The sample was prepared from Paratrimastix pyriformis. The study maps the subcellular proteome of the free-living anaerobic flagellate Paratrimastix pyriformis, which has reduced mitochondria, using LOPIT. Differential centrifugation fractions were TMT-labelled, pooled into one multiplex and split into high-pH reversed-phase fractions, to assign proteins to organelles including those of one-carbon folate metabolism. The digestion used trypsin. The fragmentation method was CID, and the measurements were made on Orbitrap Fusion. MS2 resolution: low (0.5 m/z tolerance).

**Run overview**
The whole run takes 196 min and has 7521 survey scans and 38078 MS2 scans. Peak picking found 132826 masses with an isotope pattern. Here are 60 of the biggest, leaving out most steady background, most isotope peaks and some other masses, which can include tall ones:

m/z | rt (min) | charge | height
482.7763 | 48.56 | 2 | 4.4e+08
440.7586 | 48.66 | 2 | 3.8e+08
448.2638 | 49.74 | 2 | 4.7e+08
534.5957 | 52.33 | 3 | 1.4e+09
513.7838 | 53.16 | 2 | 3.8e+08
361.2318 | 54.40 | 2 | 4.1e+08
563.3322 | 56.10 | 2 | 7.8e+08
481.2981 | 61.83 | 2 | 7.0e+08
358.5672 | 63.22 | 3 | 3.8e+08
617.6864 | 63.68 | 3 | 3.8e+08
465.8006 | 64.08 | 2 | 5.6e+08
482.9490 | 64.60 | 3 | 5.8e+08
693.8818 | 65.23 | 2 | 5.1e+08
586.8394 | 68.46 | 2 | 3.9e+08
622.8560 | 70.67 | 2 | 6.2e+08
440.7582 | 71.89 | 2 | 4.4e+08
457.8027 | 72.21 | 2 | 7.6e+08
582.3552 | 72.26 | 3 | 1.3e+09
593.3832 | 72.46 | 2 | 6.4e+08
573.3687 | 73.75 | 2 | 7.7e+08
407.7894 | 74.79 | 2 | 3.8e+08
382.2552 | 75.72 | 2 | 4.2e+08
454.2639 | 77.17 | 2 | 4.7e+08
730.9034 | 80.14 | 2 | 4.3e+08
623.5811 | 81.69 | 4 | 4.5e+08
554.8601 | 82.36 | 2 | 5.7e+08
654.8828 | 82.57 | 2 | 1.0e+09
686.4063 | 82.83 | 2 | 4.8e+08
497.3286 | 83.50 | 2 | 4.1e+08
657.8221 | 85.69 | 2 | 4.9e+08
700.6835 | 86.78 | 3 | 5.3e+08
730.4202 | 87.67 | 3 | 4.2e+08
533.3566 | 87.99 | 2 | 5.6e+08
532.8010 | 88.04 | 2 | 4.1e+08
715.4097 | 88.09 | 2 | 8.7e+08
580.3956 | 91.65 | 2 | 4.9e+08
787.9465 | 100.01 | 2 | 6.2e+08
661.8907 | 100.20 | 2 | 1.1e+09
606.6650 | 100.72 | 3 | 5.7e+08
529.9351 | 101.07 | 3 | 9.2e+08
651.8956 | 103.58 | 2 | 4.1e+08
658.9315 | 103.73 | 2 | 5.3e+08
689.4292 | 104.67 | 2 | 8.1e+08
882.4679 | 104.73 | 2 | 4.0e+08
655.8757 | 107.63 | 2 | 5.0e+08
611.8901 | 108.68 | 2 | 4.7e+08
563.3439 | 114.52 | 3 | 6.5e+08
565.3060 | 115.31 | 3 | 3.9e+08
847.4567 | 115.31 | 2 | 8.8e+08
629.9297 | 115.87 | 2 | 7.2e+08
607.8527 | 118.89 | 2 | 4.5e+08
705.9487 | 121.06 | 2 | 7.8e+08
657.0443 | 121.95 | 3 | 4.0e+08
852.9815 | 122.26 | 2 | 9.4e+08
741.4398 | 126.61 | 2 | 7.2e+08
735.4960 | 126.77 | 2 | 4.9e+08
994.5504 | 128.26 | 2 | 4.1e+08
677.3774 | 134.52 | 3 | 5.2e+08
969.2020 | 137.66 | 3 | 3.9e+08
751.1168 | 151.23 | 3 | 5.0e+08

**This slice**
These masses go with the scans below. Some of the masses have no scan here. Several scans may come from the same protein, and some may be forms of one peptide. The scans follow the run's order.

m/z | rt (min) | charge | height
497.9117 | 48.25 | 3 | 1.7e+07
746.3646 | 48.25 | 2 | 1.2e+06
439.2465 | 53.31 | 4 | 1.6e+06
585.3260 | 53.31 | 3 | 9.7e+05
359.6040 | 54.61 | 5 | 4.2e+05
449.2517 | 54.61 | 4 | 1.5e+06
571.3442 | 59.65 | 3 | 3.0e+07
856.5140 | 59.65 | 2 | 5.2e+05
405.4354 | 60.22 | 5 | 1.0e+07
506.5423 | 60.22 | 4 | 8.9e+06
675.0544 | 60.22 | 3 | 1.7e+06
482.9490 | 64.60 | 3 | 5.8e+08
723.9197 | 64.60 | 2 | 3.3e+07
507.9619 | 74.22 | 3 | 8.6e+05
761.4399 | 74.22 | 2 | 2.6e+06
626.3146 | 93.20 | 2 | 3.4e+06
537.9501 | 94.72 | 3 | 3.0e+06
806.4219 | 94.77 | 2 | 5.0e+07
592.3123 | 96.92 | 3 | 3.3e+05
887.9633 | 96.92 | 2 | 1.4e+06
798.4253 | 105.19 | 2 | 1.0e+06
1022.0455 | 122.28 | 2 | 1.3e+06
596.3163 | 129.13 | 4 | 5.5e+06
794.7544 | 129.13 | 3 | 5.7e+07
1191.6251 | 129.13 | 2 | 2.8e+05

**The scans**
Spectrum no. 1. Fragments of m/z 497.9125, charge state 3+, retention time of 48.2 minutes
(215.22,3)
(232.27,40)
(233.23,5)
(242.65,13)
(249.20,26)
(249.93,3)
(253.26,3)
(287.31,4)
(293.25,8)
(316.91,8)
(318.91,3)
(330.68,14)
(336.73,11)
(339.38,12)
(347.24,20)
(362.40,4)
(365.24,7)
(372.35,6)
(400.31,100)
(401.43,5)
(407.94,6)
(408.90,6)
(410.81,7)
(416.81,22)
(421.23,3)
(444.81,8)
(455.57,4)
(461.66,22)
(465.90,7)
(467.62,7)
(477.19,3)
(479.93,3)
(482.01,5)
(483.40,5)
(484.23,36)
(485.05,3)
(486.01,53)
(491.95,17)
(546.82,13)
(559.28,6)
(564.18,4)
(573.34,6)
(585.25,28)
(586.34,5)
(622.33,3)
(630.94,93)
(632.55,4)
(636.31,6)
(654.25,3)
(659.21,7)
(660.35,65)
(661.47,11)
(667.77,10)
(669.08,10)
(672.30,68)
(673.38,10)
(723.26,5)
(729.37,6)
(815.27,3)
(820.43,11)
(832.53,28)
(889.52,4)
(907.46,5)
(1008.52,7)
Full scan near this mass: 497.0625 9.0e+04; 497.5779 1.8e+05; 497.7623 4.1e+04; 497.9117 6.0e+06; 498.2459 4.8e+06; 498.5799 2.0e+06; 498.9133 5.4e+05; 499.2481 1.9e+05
Peptide: (+229.16)-GIPYC(+57.02)STHDGR
Reliability: almost certain
From: 40S ribosomal protein S4 (PAPYR_1724, A0ABQ8UVP0)
Ions assigned:
232.27,y2
242.65,y4²⁺
249.20,b3²⁺
287.31,b1
293.25,y5²⁺
330.68,b4²⁺
336.73,y6²⁺
347.24,y3
372.35,a2
400.31,b2
401.43,b2+i
410.81,b5²⁺
416.81,y7²⁺
484.23,y4
485.05,y4+i
491.95,prec-H2O³⁺
546.82,y9²⁺
573.34,b8²⁺
585.25,y5
586.34,y5+i
630.94,b9²⁺
660.35,b4
661.47,b4+i
672.30,y6
673.38,y6+i
815.27,y7-NH3
820.43,b5
907.46,b6
1008.52,b7

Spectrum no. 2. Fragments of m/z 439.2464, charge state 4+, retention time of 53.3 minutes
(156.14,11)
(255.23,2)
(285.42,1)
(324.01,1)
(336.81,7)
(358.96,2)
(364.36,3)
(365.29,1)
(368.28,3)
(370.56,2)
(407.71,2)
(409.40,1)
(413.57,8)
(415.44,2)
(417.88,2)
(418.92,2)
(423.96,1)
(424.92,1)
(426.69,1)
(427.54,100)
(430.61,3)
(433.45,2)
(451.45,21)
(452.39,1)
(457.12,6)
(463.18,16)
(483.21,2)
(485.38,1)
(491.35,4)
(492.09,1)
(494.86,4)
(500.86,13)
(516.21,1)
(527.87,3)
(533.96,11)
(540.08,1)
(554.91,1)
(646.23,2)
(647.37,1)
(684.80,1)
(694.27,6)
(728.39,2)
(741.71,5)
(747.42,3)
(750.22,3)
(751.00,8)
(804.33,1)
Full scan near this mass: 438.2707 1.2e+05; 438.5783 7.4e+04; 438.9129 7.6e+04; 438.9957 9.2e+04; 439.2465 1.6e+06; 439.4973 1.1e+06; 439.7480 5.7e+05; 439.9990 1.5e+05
Peptide: (+229.16)-EK(+229.16)HPGTYDIVH
Reliability: almost certain
From: 40S ribosomal protein S4 (PAPYR_1724, A0ABQ8UVP0)
Ions assigned:
156.14,y1
358.96,b2²⁺
368.28,y3
427.54,b3²⁺
451.45,y8²⁺
463.18,b8³⁺
483.21,y4
500.86,b9³⁺
533.96,b10³⁺
747.42,y6

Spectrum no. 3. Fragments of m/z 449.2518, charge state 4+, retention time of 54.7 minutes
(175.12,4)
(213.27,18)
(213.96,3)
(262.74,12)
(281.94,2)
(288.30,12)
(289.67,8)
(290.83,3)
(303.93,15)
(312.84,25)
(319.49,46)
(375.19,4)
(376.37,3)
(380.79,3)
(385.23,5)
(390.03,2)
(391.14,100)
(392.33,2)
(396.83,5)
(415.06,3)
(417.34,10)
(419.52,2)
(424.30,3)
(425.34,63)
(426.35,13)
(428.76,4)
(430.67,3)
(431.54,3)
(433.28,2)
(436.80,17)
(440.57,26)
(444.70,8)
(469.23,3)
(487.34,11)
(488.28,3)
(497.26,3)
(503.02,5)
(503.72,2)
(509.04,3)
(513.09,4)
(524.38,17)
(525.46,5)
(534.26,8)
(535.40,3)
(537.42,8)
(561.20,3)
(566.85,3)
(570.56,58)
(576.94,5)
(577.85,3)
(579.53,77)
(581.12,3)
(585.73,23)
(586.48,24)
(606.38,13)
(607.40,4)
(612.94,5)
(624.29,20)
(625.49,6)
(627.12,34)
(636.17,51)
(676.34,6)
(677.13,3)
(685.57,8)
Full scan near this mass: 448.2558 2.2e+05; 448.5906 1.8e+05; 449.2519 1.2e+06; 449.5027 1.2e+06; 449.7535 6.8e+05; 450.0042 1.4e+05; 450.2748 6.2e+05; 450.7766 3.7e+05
Peptide: EK(+229.16)HPGTYDIVHIR
Reliability: almost certain
From: 40S ribosomal protein S4 (PAPYR_1724, A0ABQ8UVP0)
Ions assigned:
175.12,y1
213.27,y3²⁺
262.74,y4²⁺
288.30,y2
312.84,b3²⁺
319.49,y5²⁺
391.14,y10³⁺
425.34,y3
426.35,y3+i
436.80,y11³⁺
440.57,b6²⁺
487.34,b2
488.28,b2+i
524.38,y4
525.46,y4+i
537.42,y9²⁺
570.56,b8-H2O²⁺
579.53,b8²⁺
585.73,y10²⁺
606.38,b3-H2O
624.29,b3
625.49,b3+i
636.17,b9²⁺
685.57,b10²⁺

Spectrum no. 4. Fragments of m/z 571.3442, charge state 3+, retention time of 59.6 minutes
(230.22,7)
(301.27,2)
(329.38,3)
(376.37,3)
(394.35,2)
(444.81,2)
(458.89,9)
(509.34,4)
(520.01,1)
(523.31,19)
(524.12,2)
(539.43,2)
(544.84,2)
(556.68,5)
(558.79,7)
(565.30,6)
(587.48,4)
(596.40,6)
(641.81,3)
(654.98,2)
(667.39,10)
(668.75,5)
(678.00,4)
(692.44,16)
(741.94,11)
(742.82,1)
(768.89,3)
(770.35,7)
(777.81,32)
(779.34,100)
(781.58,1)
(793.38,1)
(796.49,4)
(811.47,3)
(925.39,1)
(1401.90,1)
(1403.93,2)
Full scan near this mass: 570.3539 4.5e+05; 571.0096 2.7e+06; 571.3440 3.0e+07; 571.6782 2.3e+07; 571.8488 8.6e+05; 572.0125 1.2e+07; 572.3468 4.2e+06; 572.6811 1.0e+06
Peptide: (+229.16)-VTK(+229.16)EEAGYK(+229.16)
Reliability: almost certain
From: 40S ribosomal protein S4 (PAPYR_1724, A0ABQ8UVP0)
Ions assigned:
301.27,a1
329.38,b1
376.37,y1
394.35,b3²⁺
458.89,b4²⁺
523.31,b5²⁺
539.43,y2
558.79,b6²⁺
587.48,b7²⁺
596.40,y3
641.81,y7²⁺
667.39,y4
692.44,y8²⁺
796.49,y5

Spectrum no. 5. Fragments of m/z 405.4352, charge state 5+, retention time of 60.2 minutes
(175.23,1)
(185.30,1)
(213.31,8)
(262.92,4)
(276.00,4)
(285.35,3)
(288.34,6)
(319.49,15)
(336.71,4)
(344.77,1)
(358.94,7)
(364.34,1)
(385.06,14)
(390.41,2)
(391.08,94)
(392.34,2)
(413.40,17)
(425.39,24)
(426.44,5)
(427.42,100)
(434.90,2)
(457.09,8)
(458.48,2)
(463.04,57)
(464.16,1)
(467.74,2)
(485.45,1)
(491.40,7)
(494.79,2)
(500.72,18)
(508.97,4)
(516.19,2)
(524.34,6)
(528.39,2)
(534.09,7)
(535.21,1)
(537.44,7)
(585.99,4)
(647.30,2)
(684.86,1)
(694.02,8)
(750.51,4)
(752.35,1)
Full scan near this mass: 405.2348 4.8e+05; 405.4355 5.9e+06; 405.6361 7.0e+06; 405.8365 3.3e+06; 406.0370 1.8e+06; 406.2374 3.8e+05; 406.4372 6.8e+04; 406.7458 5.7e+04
Against scan 3, the neutral mass is about 229.16 Da heavier. Shared peaks include that scan's y3, y3²⁺, y4, y4²⁺, y5²⁺, y9²⁺, y10²⁺ and y10³⁺. Shifted by that mass, divided by the ion's charge: that scan's b3²⁺ to 427.42, b8²⁺ to 694.02, b9²⁺ to 750.51.
Peptide: (+229.16)-EK(+229.16)HPGTYDIVHIR
Reliability: almost certain
From: 40S ribosomal protein S4 (PAPYR_1724, A0ABQ8UVP0)
Ions assigned:
213.31,y3²⁺
262.92,y4²⁺
288.34,y2
319.49,y5²⁺
385.06,y10-H2O³⁺
391.08,y10³⁺
425.39,y3
426.44,y3+i
427.42,b3²⁺
463.04,b8³⁺
500.72,b9³⁺ or y8-NH3²⁺
508.97,y8²⁺
524.34,y4
537.44,y9²⁺
585.99,y10²⁺
694.02,b8²⁺
750.51,b9²⁺

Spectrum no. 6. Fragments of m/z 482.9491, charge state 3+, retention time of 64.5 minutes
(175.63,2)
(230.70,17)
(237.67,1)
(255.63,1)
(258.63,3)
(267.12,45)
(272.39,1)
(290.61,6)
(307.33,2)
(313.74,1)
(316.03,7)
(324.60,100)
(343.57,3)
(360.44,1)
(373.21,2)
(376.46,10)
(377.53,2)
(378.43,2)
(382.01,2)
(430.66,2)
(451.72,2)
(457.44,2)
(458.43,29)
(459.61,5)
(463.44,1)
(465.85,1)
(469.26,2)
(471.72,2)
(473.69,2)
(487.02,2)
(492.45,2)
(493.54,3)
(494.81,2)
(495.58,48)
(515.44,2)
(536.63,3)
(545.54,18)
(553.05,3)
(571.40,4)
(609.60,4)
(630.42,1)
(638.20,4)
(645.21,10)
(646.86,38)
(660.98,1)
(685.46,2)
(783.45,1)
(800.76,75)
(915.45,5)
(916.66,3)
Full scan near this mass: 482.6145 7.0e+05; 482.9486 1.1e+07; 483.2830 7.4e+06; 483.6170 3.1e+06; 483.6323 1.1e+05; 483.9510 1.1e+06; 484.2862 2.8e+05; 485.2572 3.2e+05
Peptide: (+229.16)-LDINDDRK(+229.16)
Reliability: almost certain
From: 40S ribosomal protein S4 (PAPYR_1724, A0ABQ8UVP0)
Ions assigned:
267.12,y2²⁺
324.60,y3²⁺
376.46,y1
377.53,y1+i
458.43,b2 or b6²⁺
495.58,y6²⁺
536.63,b7²⁺
553.05,y7²⁺
571.40,b3
685.46,b4
800.76,b5
915.45,b6

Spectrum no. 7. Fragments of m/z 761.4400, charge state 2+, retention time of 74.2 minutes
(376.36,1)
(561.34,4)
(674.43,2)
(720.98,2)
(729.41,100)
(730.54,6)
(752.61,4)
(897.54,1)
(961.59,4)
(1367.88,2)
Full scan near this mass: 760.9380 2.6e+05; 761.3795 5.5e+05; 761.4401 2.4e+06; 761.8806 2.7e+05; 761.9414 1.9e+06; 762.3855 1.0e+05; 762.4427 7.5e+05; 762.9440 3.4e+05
Peptide: (+229.16)-ETQM(+15.99)ILGQK(+229.16)
Reliability: highly likely
From: 40S ribosomal protein S4 (PAPYR_1724, A0ABQ8UVP0)
Ions assigned:
376.36,y1
561.34,y3
674.43,y4
752.61,prec-H2O²⁺
961.59,b6

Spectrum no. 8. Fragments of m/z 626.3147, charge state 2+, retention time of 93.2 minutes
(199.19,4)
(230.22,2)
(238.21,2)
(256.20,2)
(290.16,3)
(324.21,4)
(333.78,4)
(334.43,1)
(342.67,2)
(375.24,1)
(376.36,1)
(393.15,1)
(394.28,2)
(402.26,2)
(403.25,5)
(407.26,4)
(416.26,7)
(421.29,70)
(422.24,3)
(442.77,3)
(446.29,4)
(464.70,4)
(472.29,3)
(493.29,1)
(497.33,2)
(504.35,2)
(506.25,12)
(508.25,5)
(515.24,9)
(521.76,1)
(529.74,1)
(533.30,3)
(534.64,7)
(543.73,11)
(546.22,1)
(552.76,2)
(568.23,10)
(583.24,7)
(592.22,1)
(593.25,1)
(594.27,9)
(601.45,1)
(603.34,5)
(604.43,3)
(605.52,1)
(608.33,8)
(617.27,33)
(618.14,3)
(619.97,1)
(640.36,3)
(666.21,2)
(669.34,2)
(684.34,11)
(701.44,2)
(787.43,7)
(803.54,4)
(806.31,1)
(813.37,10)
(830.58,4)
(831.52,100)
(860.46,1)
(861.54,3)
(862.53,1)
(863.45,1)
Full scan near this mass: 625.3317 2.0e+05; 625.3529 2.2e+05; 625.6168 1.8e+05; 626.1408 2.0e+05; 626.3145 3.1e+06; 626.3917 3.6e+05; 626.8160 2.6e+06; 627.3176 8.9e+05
Peptide: (+229.16)-TDHTFPTGF
Reliability: almost certain
From: 40S ribosomal protein S4 (PAPYR_1724, A0ABQ8UVP0)
Ions assigned:
324.21,y3
403.25,y4-H2O
421.29,y4
422.24,y4+i
446.29,b2
506.25,b7-H2O²⁺
515.24,b7²⁺
543.73,b8²⁺
568.23,y5
583.24,b3
617.27,prec-H2O²⁺
684.34,b4
813.37,b5-H2O
831.52,b5

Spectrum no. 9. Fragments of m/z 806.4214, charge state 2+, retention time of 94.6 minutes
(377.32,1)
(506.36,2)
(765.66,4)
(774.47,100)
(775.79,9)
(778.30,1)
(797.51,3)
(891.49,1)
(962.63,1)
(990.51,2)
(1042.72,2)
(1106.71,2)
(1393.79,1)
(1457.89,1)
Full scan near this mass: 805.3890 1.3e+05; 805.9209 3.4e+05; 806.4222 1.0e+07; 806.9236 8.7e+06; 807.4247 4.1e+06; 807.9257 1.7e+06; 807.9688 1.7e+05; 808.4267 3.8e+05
Peptide: (+229.16)-FETGNLVM(+15.99)VSGGR
Reliability: highly likely
From: 40S ribosomal protein S4 (PAPYR_1724, A0ABQ8UVP0)
Ions assigned:
377.32,b1
506.36,b2
797.51,prec-H2O²⁺
891.49,b6
990.51,b7

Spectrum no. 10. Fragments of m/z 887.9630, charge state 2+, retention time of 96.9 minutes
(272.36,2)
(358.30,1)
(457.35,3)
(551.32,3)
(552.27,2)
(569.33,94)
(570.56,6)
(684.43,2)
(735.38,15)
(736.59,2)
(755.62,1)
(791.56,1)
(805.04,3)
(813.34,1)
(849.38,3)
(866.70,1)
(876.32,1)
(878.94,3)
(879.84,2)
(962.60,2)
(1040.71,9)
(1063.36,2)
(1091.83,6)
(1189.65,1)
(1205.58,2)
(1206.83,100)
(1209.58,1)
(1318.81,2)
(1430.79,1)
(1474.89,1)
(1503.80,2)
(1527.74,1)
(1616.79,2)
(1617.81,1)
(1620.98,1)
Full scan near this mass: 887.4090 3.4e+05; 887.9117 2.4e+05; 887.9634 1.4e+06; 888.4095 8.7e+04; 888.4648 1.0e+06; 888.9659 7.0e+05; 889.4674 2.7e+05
Peptide: (+229.16)-AGVYDNIEDPSIPR
Reliability: almost certain
From: WIBG Mago-binding domain-containing protein (PAPYR_5185, A0ABQ8ULR1)
Ions assigned:
358.30,b2
457.35,b3
551.32,y5-H2O
569.33,y5
684.43,y6
735.38,b5
849.38,b6
878.94,prec-H2O²⁺
962.60,b7
1040.71,y9
1091.83,b8
1206.83,b9
1503.80,b12

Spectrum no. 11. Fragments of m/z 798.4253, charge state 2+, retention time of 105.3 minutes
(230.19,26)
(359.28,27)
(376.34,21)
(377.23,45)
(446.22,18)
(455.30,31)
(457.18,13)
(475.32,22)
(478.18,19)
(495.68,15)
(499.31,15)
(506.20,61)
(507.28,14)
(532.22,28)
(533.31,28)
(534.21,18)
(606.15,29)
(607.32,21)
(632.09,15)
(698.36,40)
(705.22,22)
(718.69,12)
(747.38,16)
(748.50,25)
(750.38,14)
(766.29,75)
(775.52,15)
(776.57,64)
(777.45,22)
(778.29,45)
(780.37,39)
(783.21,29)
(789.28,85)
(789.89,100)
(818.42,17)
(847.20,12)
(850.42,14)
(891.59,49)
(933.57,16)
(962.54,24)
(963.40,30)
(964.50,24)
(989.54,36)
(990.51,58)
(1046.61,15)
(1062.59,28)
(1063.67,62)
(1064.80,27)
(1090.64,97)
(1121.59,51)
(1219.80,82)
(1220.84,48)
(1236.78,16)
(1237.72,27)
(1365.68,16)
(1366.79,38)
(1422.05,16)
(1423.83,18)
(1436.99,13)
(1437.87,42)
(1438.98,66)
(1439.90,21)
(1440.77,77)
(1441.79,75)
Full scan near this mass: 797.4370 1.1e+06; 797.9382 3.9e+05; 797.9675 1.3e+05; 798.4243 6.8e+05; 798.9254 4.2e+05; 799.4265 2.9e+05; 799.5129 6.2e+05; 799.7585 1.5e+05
Compared with scan 9, the neutral mass is about 15.99 Da lighter. The peaks in common include that scan's b1, b2, b6 and b7.
Peptide: (+229.16)-FETGNLVMVSGGR
Reliability: almost certain
From: 40S ribosomal protein S4 (PAPYR_1724, A0ABQ8UVP0)
Ions assigned:
376.34,y4
377.23,b1
457.18,y5-H2O
475.32,y5
478.18,a2
506.20,b2
507.28,b2+i
606.15,y6
705.22,y7
750.38,a5
778.29,b5
789.28,prec-H2O²⁺
818.42,y8
891.59,b6
962.54,a7
989.54,y10
990.51,b7
1090.64,y11
1121.59,b8
1219.80,y12
1220.84,y12+i

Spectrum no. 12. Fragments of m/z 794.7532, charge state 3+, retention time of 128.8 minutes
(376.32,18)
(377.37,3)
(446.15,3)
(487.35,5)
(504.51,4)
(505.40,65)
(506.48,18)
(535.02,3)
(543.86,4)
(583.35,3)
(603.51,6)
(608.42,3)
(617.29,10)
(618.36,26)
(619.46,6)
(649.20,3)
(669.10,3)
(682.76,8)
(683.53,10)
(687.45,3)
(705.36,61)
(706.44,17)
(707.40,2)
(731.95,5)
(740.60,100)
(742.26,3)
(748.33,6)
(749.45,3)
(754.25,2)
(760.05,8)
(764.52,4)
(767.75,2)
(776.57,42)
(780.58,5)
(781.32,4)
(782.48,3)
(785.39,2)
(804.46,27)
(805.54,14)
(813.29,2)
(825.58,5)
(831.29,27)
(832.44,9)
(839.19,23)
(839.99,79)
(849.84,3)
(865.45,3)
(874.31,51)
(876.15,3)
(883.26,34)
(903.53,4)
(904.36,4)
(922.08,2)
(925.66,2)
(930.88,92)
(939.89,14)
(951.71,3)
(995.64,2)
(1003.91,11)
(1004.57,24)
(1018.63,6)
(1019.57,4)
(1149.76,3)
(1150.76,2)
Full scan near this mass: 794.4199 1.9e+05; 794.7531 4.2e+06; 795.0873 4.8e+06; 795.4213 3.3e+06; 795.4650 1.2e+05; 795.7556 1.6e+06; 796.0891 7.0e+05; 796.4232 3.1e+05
Against scan 8, the neutral mass is about 1130.62 Da heavier. Recurring here: that scan's b2, b3, b5 and b8²⁺.
Peptide: (+229.16)-TDHTFPTGFMDVVSIEK(+229.16)
Reliability: almost certain
From: 40S ribosomal protein S4 (PAPYR_1724, A0ABQ8UVP0)
Ions assigned:
376.32,y1
377.37,y1+i
446.15,b2
487.35,y2-H2O
505.40,y2
506.48,y2+i
543.86,b8²⁺
583.35,b3
617.29,b9²⁺
618.36,y3
619.46,y3+i
682.76,b10²⁺
687.45,y4-H2O
705.36,y4
706.44,y4+i
740.60,b11²⁺
776.57,y12²⁺
804.46,y5
805.54,y5+i
831.29,b5
832.44,b5+i
839.19,b13²⁺
883.26,b14²⁺
903.53,y6
939.89,b15²⁺
1003.91,b16²⁺
1018.63,y7
1019.57,y7+i
1149.76,y8
1150.76,y8+i

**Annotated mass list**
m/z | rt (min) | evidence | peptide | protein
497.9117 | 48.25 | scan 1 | (+229.16)-GIPYC(+57.02)STHDGR | 40S ribosomal protein S4 (A0ABQ8UVP0)
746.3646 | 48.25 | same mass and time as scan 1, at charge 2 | (+229.16)-GIPYC(+57.02)STHDGR | 40S ribosomal protein S4 (A0ABQ8UVP0)
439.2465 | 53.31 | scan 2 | (+229.16)-EK(+229.16)HPGTYDIVH | 40S ribosomal protein S4 (A0ABQ8UVP0)
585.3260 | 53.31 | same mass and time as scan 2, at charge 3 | (+229.16)-EK(+229.16)HPGTYDIVH | 40S ribosomal protein S4 (A0ABQ8UVP0)
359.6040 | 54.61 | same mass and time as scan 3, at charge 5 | EK(+229.16)HPGTYDIVHIR | 40S ribosomal protein S4 (A0ABQ8UVP0)
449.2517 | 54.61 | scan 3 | EK(+229.16)HPGTYDIVHIR | 40S ribosomal protein S4 (A0ABQ8UVP0)
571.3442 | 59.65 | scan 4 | (+229.16)-VTK(+229.16)EEAGYK(+229.16) | 40S ribosomal protein S4 (A0ABQ8UVP0)
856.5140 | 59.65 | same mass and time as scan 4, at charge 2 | (+229.16)-VTK(+229.16)EEAGYK(+229.16) | 40S ribosomal protein S4 (A0ABQ8UVP0)
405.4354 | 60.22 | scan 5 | (+229.16)-EK(+229.16)HPGTYDIVHIR | 40S ribosomal protein S4 (A0ABQ8UVP0)
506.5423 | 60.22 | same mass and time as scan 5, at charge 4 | (+229.16)-EK(+229.16)HPGTYDIVHIR | 40S ribosomal protein S4 (A0ABQ8UVP0)
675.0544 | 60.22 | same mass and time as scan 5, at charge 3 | (+229.16)-EK(+229.16)HPGTYDIVHIR | 40S ribosomal protein S4 (A0ABQ8UVP0)
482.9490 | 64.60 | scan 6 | (+229.16)-LDINDDRK(+229.16) | 40S ribosomal protein S4 (A0ABQ8UVP0)
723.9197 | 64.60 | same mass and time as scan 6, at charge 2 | (+229.16)-LDINDDRK(+229.16) | 40S ribosomal protein S4 (A0ABQ8UVP0)
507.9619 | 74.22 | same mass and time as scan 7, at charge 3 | (+229.16)-ETQM(+15.99)ILGQK(+229.16) | 40S ribosomal protein S4 (A0ABQ8UVP0)
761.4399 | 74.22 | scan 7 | (+229.16)-ETQM(+15.99)ILGQK(+229.16) | 40S ribosomal protein S4 (A0ABQ8UVP0)
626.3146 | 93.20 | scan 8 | (+229.16)-TDHTFPTGF | 40S ribosomal protein S4 (A0ABQ8UVP0)
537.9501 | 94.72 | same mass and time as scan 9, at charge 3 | (+229.16)-FETGNLVM(+15.99)VSGGR | 40S ribosomal protein S4 (A0ABQ8UVP0)
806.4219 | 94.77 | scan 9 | (+229.16)-FETGNLVM(+15.99)VSGGR | 40S ribosomal protein S4 (A0ABQ8UVP0)
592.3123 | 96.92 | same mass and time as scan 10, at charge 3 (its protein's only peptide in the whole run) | (+229.16)-AGVYDNIEDPSIPR | WIBG Mago-binding domain-containing protein (A0ABQ8ULR1) (rests on one peptide)
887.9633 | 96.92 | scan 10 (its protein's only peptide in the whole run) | (+229.16)-AGVYDNIEDPSIPR | WIBG Mago-binding domain-containing protein (A0ABQ8ULR1) (rests on one peptide)
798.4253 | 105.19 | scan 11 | (+229.16)-FETGNLVMVSGGR | 40S ribosomal protein S4 (A0ABQ8UVP0)
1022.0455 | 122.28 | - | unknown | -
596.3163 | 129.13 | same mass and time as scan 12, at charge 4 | (+229.16)-TDHTFPTGFMDVVSIEK(+229.16) | 40S ribosomal protein S4 (A0ABQ8UVP0)
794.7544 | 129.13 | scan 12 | (+229.16)-TDHTFPTGFMDVVSIEK(+229.16) | 40S ribosomal protein S4 (A0ABQ8UVP0)
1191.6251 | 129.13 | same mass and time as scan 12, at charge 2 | (+229.16)-TDHTFPTGFMDVVSIEK(+229.16) | 40S ribosomal protein S4 (A0ABQ8UVP0)

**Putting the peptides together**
- Scans 1, 2, 3, 4, 5, 6, 7, 8, 9, 11 and 12: 9 peptides of 40S ribosomal protein S4 (PAPYR_1724, A0ABQ8UVP0). These scans cover residues 60-68, 78-94, 114-122, 135-145, 175-187, 199-211 and 246-253 of its 273 residues.